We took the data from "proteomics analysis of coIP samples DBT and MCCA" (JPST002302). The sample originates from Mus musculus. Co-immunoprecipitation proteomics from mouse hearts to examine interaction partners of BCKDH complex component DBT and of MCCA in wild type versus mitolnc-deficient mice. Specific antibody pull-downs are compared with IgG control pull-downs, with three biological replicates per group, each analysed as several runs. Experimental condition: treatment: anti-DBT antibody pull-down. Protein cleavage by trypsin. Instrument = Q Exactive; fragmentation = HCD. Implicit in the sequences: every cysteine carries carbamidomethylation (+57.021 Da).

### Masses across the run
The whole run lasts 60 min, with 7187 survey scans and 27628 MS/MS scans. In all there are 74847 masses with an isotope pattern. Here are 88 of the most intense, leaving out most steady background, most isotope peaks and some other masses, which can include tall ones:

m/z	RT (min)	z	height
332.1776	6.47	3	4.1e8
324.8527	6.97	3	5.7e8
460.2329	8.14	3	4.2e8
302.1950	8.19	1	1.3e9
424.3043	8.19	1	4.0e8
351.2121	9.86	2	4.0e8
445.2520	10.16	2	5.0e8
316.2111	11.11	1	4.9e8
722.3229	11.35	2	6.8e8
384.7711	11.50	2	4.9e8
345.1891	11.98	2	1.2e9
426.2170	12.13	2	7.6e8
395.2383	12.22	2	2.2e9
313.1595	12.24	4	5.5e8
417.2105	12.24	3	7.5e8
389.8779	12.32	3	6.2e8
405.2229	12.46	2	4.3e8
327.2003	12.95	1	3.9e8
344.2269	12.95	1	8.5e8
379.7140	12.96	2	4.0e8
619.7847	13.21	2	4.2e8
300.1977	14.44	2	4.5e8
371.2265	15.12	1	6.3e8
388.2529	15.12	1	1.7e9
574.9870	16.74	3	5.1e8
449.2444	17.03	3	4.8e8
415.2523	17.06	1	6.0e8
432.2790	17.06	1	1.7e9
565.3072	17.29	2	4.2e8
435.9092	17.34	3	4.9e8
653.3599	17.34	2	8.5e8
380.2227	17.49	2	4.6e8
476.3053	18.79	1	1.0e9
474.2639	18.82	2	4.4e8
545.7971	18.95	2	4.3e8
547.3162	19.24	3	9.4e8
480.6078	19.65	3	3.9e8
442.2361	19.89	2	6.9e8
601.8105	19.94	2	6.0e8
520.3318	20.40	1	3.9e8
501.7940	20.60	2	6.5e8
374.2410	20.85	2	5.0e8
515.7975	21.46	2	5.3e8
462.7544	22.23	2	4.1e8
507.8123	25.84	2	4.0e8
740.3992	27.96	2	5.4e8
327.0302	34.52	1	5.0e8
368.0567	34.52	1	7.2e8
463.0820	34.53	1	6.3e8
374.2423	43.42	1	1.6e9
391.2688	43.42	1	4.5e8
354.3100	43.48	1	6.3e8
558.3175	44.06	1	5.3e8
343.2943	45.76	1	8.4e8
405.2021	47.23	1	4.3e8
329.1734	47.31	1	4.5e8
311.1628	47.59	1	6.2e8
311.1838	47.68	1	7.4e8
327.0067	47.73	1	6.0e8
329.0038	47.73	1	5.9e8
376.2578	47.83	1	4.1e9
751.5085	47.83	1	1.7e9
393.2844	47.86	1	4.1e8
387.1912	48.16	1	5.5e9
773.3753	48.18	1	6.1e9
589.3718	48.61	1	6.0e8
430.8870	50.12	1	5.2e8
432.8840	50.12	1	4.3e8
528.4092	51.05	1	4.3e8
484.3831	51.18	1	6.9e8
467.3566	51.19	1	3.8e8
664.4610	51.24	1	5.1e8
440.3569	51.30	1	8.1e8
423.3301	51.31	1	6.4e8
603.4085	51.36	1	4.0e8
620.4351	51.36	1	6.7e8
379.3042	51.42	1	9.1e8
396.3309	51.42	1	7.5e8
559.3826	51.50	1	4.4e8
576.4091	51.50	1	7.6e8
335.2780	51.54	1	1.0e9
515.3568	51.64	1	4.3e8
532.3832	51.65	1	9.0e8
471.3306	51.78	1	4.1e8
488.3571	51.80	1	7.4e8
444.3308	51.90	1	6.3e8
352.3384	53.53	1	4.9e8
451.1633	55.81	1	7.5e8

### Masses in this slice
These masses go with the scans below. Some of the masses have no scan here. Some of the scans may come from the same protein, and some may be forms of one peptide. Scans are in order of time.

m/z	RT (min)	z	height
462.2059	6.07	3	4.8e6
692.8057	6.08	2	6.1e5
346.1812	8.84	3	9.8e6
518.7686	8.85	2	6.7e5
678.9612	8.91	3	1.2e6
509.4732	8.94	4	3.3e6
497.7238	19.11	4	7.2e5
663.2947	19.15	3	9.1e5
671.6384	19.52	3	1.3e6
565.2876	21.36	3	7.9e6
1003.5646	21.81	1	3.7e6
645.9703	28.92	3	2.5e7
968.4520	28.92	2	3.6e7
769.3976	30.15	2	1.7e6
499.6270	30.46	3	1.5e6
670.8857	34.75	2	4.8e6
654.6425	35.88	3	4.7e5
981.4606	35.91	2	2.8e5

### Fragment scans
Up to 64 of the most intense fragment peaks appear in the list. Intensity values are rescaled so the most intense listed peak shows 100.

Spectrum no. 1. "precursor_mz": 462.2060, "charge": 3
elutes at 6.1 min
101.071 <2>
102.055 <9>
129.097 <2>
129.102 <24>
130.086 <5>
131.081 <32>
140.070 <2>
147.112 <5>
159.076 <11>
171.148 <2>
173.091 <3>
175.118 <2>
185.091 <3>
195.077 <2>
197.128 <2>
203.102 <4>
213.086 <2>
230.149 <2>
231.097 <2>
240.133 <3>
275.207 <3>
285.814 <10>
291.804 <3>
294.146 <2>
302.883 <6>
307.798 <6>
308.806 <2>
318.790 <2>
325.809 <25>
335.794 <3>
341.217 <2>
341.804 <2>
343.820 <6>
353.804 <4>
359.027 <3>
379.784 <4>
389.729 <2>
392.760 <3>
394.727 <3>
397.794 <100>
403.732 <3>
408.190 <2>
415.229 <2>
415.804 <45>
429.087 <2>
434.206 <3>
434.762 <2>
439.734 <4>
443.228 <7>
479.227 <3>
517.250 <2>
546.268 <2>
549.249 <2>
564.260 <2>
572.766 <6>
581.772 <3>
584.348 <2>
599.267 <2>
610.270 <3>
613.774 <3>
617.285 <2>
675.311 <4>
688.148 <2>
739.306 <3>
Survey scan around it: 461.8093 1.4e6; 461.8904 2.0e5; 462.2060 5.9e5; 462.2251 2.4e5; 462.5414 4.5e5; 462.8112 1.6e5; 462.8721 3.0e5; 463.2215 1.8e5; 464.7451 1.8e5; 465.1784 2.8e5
Peptide call: SAETEKEMANM(ox)K
Confidence: 99%
Close rivals: none in contention
From: Myosin-6 (Myh6, Q02566) (or a close relative)
Interpreted peaks: 147.112 = y1, 294.146 = y2, 408.190 = y3, 479.227 = y4, 610.270 = y5, 739.306 = y6, 434.206 = y7^2, 549.249 = y9^2, 613.774 = y10^2, 159.076 = b2, 129.102 = y1-H2O, 130.086 = y1-NH3, 230.149 = y2-CH4SO, 415.229 = y4-CH4SO, 546.268 = y5-CH4SO, 675.311 = y6-CH4SO, 517.250 = y9-CH4SO^2, 581.772 = y10-CH4SO^2, 131.081 = a2, 102.055 = E immonium

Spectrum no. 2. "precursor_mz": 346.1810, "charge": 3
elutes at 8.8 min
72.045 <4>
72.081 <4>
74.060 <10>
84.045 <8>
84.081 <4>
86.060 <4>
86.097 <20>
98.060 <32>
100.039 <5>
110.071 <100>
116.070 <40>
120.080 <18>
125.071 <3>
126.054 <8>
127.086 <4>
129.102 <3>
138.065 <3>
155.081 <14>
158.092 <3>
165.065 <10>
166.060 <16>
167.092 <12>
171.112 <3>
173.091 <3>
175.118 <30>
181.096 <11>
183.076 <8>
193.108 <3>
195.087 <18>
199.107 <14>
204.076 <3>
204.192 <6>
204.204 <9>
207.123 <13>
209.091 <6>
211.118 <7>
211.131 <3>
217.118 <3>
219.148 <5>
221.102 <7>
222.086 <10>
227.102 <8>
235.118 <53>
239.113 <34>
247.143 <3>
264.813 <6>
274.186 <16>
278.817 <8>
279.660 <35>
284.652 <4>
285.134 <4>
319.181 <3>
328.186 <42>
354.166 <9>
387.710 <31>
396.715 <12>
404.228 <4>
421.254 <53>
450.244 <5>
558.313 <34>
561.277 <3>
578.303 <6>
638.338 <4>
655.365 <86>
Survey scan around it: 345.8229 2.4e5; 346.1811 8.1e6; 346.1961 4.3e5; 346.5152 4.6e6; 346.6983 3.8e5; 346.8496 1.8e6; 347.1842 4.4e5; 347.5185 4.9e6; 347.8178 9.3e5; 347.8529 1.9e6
Peptide call: (ac)-TTHPHFVR
Confidence: 85%
Close rivals: none in contention
From: Myosin-6 (Myh6, Q02566) (or a close relative)
Interpreted peaks: 175.118 = y1, 274.186 = y2, 421.254 = y3, 211.131 = y3^2, 558.313 = y4, 279.660 = y4^2, 655.365 = y5, 328.186 = y5^2, 396.715 = y6^2, 264.813 = y6^3, 158.092 = y1-NH3, 404.228 = y3-NH3, 638.338 = y5-NH3, 227.102 = b2-H2O, 116.070 = a1, 217.118 = a2, 207.123 = int HP-CO, 211.118 = int TH-CO, 219.148 = int FV-CO, 221.102 = int TH-H2O, 235.118 = int HP, 239.113 = int TH, 247.143 = int FV, 285.134 = int HF, 72.081 = V immonium, 74.060 = T immonium, 110.071 = H immonium, 120.080 = F immonium

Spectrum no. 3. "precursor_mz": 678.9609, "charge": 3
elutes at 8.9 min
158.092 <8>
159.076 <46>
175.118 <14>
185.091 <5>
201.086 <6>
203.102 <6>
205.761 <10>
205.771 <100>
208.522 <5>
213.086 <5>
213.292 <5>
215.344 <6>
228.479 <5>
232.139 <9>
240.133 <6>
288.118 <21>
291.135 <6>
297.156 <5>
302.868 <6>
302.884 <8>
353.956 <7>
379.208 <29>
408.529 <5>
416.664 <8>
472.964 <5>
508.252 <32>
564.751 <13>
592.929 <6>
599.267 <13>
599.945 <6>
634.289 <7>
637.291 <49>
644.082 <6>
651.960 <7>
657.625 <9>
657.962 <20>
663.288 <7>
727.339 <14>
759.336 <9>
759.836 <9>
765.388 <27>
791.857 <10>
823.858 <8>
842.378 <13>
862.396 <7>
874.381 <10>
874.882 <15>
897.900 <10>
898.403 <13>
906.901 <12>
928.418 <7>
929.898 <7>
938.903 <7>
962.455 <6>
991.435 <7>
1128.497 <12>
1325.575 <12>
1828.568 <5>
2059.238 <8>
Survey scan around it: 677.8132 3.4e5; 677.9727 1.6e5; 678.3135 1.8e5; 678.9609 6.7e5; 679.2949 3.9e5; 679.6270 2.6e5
Against scan 1, this peptide measures about 650.26 Da heavier. Shared peaks include that scan's b2. Shifted by that mass, divided by the ion's charge: scan 1's y7^2 to 759.336 (y12^2 here), y9^2 to 874.381 (y14^2 here), y10^2 to 938.903 (y15^2 here).
Peptide call: SAETEKEM(ox)ANM(diox)KEEFGR
Confidence: 90%
Close rivals: none in contention
From: Myosin-6 (Myh6, Q02566)
Interpreted peaks: 175.118 = y1, 232.139 = y2, 379.208 = y3, 508.252 = y4, 637.291 = y5, 765.388 = y6, 928.418 = y7, 759.336 = y12^2, 823.858 = y13^2, 874.381 = y14^2, 938.903 = y15^2, 159.076 = b2, 288.118 = b3, 158.092 = y1-NH3, 1325.575 = y11-CH4SO, 727.339 = y12-CH4SO^2, 791.857 = y13-CH4SO^2, 842.378 = y14-CH4SO^2, 906.901 = y15-CH4SO^2, 929.898 = y15-H2O^2, 657.625 = precursor-CH4SO^3, 657.962 = precursor-CH4SO^3 isotope, 759.836 = y12^2 isotope, 874.882 = y14^2 isotope

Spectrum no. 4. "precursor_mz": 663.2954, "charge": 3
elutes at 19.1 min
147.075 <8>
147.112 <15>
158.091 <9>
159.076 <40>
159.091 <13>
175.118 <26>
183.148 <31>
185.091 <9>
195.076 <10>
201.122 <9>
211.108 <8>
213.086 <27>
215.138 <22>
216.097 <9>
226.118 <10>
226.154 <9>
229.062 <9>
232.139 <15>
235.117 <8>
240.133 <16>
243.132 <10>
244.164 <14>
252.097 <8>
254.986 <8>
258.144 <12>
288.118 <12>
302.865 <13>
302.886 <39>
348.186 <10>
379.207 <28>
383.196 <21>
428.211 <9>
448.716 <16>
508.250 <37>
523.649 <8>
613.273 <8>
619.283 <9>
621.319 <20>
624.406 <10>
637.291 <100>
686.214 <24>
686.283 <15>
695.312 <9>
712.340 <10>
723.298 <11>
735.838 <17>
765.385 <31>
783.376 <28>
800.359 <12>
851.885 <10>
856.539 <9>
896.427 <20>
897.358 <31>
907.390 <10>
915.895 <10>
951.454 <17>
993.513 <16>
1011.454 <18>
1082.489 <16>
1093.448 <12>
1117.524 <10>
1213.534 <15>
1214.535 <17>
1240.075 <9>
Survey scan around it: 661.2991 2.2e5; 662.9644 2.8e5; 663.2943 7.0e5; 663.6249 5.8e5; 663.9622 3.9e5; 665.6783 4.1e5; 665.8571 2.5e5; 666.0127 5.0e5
Against scan 3, the neutral mass is about 47.00 Da lighter. The peaks in common include scan 3's b2, b3, y1, y2, y3, y4, y5 and y6. Moved by the same mass, divided by the ion's charge: scan 3's y12^2 to 735.838, y13^2 to 800.359.
Peptide call: SAETEKEMAN(deam)MKEEFGR
Confidence: 99%
Close rivals: none in contention
From: Myosin-6 (Myh6, Q02566)
Interpreted peaks: 175.118 = y1, 232.139 = y2, 379.207 = y3, 508.250 = y4, 637.291 = y5, 765.385 = y6, 383.196 = y6^2, 896.427 = y7, 448.716 = y7^2, 1011.454 = y8, 1082.489 = y9, 1213.534 = y10, 735.838 = y12^2, 800.359 = y13^2, 159.076 = b2, 288.118 = b3, 158.091 = y1-NH3, 619.283 = y5-H2O, 240.133 = int EK-H2O, 258.144 = int EK, 1214.535 = y10 isotope

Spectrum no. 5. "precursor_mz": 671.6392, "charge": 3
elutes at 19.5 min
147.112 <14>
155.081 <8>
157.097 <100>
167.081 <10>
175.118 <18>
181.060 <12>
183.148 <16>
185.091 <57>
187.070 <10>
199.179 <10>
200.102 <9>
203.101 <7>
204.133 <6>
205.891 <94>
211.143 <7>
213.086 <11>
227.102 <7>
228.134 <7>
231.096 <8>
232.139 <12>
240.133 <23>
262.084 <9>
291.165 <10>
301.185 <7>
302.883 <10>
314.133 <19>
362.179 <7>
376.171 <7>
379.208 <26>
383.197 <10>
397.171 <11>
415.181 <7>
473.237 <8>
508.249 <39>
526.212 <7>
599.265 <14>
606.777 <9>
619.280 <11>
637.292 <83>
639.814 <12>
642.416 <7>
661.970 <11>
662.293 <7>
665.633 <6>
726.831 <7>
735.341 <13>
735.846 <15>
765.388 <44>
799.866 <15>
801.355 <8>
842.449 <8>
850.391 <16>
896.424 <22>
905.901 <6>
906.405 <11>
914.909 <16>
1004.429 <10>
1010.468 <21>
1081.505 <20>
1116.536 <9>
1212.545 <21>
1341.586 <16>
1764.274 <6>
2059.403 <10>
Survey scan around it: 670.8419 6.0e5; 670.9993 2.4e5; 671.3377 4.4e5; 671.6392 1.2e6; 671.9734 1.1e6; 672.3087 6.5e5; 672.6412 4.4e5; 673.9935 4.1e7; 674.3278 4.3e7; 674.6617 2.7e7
Against scan 4, the neutral mass is about 25.03 Da heavier. Shared peaks include scan 4's y1, y2, y3, y4, y5, y6, y6^2 and y7.
Peptide call: (+26)-SAETEKEMANMKEEFGR
Confidence: 90%
Close rivals: none in contention
From: Myosin-6 (Myh6, Q02566)
Interpreted peaks: 175.118 = y1, 232.139 = y2, 379.208 = y3, 508.249 = y4, 637.292 = y5, 765.388 = y6, 383.197 = y6^2, 896.424 = y7, 1010.468 = y8, 1081.505 = y9, 1212.545 = y10, 606.777 = y10^2, 1341.586 = y11, 735.341 = y12^2, 799.866 = y13^2, 850.391 = y14^2, 914.909 = y15^2, 185.091 = b2, 314.133 = b3, 415.181 = b4, 801.355 = b7, 362.179 = y3-NH3, 619.280 = y5-H2O, 662.293 = y11-H2O^2, 726.831 = y12-NH3^2, 905.901 = y15-H2O^2, 906.405 = y15-NH3^2, 167.081 = b2-H2O, 397.171 = b4-H2O, 526.212 = b5-H2O, 157.097 = a2, 665.633 = precursor-H2O^3, 203.101 = int ET-CO, 213.086 = int ET-H2O, 231.096 = int ET, 735.846 = y12^2 isotope

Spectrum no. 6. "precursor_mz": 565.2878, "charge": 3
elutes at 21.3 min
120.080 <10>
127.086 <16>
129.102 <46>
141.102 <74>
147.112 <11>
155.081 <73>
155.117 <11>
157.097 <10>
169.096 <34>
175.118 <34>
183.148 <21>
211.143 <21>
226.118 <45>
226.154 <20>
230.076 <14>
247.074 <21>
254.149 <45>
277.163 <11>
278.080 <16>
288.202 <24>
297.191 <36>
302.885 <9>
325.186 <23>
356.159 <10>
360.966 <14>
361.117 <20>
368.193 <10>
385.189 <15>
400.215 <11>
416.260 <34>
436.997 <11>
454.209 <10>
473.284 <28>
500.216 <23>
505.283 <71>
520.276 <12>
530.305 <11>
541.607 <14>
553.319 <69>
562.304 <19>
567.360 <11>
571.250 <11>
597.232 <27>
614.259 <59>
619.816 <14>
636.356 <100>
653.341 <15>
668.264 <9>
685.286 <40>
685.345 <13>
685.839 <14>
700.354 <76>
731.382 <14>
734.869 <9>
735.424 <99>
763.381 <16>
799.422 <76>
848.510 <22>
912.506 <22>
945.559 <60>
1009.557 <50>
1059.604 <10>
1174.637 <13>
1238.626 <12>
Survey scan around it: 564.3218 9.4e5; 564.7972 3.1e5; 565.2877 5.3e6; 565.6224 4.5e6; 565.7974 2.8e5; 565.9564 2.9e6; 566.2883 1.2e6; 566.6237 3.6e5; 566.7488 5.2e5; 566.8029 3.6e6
Peptide call: APGVMDNPLVM(ox)HQLR
Confidence: 99%
Close rivals: none in contention
From: Myosin-6 (Myh6, Q02566)
Interpreted peaks: 175.118 = y1, 288.202 = y2, 416.260 = y3, 553.319 = y4, 277.163 = y4^2, 700.354 = y5, 799.422 = y6, 400.215 = y6^2, 912.506 = y7, 1009.557 = y8, 505.283 = y8^2, 562.304 = y9^2, 1238.626 = y10, 619.816 = y10^2, 734.869 = y12^2, 763.381 = y13^2, 541.607 = y14^3, 169.096 = b2, 226.118 = b3, 325.186 = b4, 571.250 = b6, 636.356 = y5-CH4SO, 735.424 = y6-CH4SO, 848.510 = y7-CH4SO, 945.559 = y8-CH4SO, 473.284 = y8-CH4SO^2, 1059.604 = y9-CH4SO, 530.305 = y9-CH4SO^2, 1174.637 = y10-CH4SO, 731.382 = y13-CH4SO^2, 668.264 = b7-NH3, 141.102 = a2, 297.191 = a4, 127.086 = int PG-CO, 129.102 = int GV-CO, 155.081 = int PG, 157.097 = int GV, 183.148 = int PL-CO, 211.143 = int PL, 230.076 = int DN, 247.074 = int MD, 254.149 = int PGV, 361.117 = int MDN, 385.189 = int PGVM, 500.216 = int PGVMD, 614.259 = int PGVMDN

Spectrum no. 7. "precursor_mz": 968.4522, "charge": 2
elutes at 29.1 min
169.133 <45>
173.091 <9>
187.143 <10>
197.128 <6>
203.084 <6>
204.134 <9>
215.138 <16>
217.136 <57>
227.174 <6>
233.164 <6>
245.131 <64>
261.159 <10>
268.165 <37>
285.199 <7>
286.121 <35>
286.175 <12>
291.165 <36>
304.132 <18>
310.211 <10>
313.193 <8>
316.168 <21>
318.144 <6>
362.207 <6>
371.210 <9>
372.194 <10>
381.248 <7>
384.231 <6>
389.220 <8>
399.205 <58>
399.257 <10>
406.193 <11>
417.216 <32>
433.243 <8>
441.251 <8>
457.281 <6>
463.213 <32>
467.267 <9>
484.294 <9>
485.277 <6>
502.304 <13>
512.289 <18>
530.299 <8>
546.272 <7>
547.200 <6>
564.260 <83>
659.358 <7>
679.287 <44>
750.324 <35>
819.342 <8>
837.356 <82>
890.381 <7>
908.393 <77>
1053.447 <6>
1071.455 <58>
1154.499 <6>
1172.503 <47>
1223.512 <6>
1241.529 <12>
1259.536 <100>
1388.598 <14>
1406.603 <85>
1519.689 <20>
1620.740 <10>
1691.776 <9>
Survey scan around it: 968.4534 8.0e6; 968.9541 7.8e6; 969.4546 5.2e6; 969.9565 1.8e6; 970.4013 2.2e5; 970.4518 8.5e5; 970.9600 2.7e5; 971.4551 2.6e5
Peptide call: LMATLFSTYASADTGDSGK
Confidence: 99%
Close rivals: none in contention
From: Myosin-6 (Myh6, Q02566)
Interpreted peaks: 204.134 = y2, 291.165 = y3, 406.193 = y4, 463.213 = y5, 564.260 = y6, 679.287 = y7, 750.324 = y8, 837.356 = y9, 908.393 = y10, 1071.455 = y11, 1172.503 = y12, 1259.536 = y13, 1406.603 = y14, 1519.689 = y15, 1620.740 = y16, 1691.776 = y17, 245.131 = b2, 316.168 = b3, 417.216 = b4, 530.299 = b5, 819.342 = y9-H2O, 890.381 = y10-H2O, 1053.447 = y11-H2O, 1154.499 = y12-H2O, 1241.529 = y13-H2O, 1388.598 = y14-H2O, 399.205 = b4-H2O, 512.289 = b5-H2O, 659.358 = b6-H2O, 217.136 = a2, 389.220 = a4, 502.304 = a5, 173.091 = int AT, 187.143 = int TL-CO, 197.128 = int TL-H2O, 203.084 = int MA, 215.138 = int TL, 233.164 = int LF-CO, 261.159 = int LF, 268.165 = int ATL-H2O, 286.121 = int MAT-H2O, 286.175 = int ATL, 304.132 = int MAT, 362.207 = int TLF, 433.243 = int ATLF

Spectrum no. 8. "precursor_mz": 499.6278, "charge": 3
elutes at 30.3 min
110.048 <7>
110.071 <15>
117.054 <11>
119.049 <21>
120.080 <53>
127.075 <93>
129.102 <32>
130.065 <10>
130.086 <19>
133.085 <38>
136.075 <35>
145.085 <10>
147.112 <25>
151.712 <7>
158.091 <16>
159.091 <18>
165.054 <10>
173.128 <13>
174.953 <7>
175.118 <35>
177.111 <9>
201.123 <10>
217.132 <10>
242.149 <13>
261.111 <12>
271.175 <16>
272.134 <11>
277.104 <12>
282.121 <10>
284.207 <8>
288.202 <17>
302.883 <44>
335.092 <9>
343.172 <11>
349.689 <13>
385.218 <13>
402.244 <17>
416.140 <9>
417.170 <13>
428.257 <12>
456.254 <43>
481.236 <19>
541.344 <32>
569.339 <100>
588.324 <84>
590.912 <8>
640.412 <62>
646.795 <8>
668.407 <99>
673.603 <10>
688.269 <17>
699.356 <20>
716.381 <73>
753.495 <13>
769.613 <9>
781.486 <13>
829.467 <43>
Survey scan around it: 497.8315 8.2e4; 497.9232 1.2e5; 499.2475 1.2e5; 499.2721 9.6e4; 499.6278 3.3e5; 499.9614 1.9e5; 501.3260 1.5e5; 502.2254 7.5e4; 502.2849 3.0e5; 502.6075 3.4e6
Peptide call: RDALLVIQWNIR
Confidence: 99%
Close rivals: none in contention
From: Myosin-6 (Myh6, Q02566)
Interpreted peaks: 175.118 = y1, 288.202 = y2, 402.244 = y3, 588.324 = y4, 716.381 = y5, 829.467 = y6, 272.134 = b2, 343.172 = b3, 456.254 = b4, 569.339 = b5, 668.407 = b6, 781.486 = b7, 158.091 = y1-NH3, 271.175 = y2-NH3, 385.218 = y3-NH3, 699.356 = y5-NH3, 428.257 = a4, 541.344 = a5, 640.412 = a6, 753.495 = a7, 242.149 = int IQ, 159.091 = W immonium

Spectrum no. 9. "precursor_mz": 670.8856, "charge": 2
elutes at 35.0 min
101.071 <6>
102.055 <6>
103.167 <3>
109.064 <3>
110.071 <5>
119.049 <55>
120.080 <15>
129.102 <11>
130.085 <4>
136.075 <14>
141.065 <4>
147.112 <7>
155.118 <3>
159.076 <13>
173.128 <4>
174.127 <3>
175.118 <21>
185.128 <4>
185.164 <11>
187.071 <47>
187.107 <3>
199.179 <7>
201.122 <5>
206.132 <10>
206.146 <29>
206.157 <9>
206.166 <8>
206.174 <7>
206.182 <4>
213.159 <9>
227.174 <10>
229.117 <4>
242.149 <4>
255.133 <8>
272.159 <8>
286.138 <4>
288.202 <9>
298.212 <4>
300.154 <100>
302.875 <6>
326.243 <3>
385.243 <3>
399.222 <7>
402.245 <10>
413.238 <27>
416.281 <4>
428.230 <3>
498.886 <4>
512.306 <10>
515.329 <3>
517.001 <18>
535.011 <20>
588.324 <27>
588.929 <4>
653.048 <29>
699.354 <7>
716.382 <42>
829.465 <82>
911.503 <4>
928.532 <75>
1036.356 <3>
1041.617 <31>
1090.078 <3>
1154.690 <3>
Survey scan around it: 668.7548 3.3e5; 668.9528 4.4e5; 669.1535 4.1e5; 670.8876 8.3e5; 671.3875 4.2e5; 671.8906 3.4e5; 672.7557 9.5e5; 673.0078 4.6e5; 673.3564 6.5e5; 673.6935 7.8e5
Compared with scan 8, the neutral mass is about 156.10 Da lighter. Shared peaks include scan 8's y1, y2, y3, y4, y5 and y6. Shifted by that mass: that scan's b3 to 187.071 (b2 here), b4 to 300.154 (b3 here), b5 to 413.238 (b4 here), b6 to 512.306 (b5 here).
Peptide call: DALLVIQWNIR
Confidence: 99%
Close rivals: none in contention
From: Myosin-6 (Myh6, Q02566)
Interpreted peaks: 175.118 = y1, 288.202 = y2, 402.245 = y3, 588.324 = y4, 716.382 = y5, 829.465 = y6, 928.532 = y7, 1041.617 = y8, 1154.690 = y9, 187.071 = b2, 300.154 = b3, 413.238 = b4, 512.306 = b5, 699.354 = y5-NH3, 911.503 = y7-NH3, 159.076 = a2, 272.159 = a3, 385.243 = a4, 185.128 = int AL, 185.164 = int LV-CO, 199.179 = int LL-CO, 213.159 = int LV, 227.174 = int LL, 242.149 = int IQ, 298.212 = int ALL, 326.243 = int LLV, 428.230 = int IQW, 101.071 = Q immonium

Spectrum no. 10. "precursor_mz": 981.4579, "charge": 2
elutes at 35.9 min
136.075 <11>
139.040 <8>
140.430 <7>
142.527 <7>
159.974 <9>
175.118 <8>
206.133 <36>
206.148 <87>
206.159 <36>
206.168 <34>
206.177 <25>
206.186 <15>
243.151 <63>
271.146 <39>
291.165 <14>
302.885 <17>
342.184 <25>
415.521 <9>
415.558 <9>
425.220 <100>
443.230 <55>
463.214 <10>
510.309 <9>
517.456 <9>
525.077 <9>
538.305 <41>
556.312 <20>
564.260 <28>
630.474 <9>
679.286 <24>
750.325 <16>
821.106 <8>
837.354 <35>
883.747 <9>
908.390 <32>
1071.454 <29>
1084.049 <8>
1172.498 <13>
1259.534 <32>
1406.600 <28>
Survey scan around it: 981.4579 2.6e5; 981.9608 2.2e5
Compared with scan 7, the neutral mass is about 26.01 Da heavier. Recurring here: scan 7's y7, y8, y9, y10, y11, y12, y13 and y14. Moved by the same mass: scan 7's b2 to 271.146, b3 to 342.184, b4 to 443.230, b5 to 556.312.
Peptide call: (+26)-LMATLFSTYASADTGDSGK
Confidence: 90%
Close rivals: none in contention
From: Myosin-6 (Myh6, Q02566)
Interpreted peaks: 291.165 = y3, 463.214 = y5, 564.260 = y6, 679.286 = y7, 750.325 = y8, 837.354 = y9, 908.390 = y10, 1071.454 = y11, 1172.498 = y12, 1259.534 = y13, 1406.600 = y14, 271.146 = b2, 342.184 = b3, 443.230 = b4, 556.312 = b5, 425.220 = b4-H2O, 538.305 = b5-H2O, 243.151 = a2, 136.075 = Y immonium

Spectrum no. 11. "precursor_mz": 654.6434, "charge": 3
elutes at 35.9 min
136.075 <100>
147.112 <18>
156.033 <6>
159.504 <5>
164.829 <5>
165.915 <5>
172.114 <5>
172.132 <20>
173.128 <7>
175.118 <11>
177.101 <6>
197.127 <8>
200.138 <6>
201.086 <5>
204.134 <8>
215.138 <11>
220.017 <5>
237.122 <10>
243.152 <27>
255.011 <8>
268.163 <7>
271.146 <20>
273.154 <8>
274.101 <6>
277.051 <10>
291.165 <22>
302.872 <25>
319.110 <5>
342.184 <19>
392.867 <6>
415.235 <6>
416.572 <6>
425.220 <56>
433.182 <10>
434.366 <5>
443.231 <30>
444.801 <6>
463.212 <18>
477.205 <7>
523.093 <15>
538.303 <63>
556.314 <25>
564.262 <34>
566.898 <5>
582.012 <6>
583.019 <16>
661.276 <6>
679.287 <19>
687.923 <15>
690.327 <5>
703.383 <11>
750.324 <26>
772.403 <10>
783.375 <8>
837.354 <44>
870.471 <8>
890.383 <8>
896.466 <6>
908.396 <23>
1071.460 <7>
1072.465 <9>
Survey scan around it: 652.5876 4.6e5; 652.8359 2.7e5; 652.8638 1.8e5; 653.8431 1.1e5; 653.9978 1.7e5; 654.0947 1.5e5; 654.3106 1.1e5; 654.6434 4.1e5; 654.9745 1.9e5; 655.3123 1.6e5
The same neutral mass as scan 10, at another charge and at about the same time. Shared peaks include scan 10's y3, y5, y6, y7, y8, y9, y10 and y11.
Peptide call: (+26)-LMATLFSTYASADTGDSGK
Confidence: 90%
Close rivals: none in contention
From: Myosin-6 (Myh6, Q02566)
Interpreted peaks: 147.112 = y1, 204.134 = y2, 291.165 = y3, 463.212 = y5, 564.262 = y6, 679.287 = y7, 750.324 = y8, 837.354 = y9, 908.396 = y10, 1071.460 = y11, 271.146 = b2, 342.184 = b3, 443.231 = b4, 556.314 = b5, 703.383 = b6, 273.154 = y3-H2O, 661.276 = y7-H2O, 890.383 = y10-H2O, 425.220 = b4-H2O, 538.303 = b5-H2O, 772.403 = b7-H2O, 243.152 = a2, 415.235 = a4, 197.127 = int TL-H2O, 215.138 = int TL, 274.101 = int SAD, 136.075 = Y immonium, 1072.465 = y11 isotope

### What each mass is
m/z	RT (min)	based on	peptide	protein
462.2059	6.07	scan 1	SAETEKEMANM(ox)K	Myh6 (or a close relative)
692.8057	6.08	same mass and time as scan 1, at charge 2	SAETEKEMANM(ox)K	Myh6 (or a close relative)
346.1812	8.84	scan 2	(ac)-TTHPHFVR	Myh6 (or a close relative)
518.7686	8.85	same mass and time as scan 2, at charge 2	(ac)-TTHPHFVR	Myh6 (or a close relative)
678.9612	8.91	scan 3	SAETEKEM(ox)ANM(diox)KEEFGR	Myh6
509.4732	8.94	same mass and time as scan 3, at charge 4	SAETEKEM(ox)ANM(diox)KEEFGR	Myh6
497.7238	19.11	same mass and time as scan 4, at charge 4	SAETEKEMAN(deam)MKEEFGR	Myh6
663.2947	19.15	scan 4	SAETEKEMAN(deam)MKEEFGR	Myh6
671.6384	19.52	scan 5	(+26)-SAETEKEMANMKEEFGR	Myh6
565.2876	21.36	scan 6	APGVMDNPLVM(ox)HQLR	Myh6
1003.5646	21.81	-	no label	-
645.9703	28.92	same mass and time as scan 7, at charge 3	LMATLFSTYASADTGDSGK	Myh6
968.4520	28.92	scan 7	LMATLFSTYASADTGDSGK	Myh6
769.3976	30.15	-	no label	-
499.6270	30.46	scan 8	RDALLVIQWNIR	Myh6
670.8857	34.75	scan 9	DALLVIQWNIR	Myh6
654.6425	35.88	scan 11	(+26)-LMATLFSTYASADTGDSGK	Myh6
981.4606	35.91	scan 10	(+26)-LMATLFSTYASADTGDSGK	Myh6

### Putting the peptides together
- Scans 1, 2, 3, 4, 5, 6, 7, 8, 9, 10 and 11: 7 peptides of Myosin-6 (Myh6, Q02566). These scans cover residues 617-635, 666-673, 682-696, 810-821 and 844-860 of its 1938 residues. 2 of the peptides could also come from a close relative.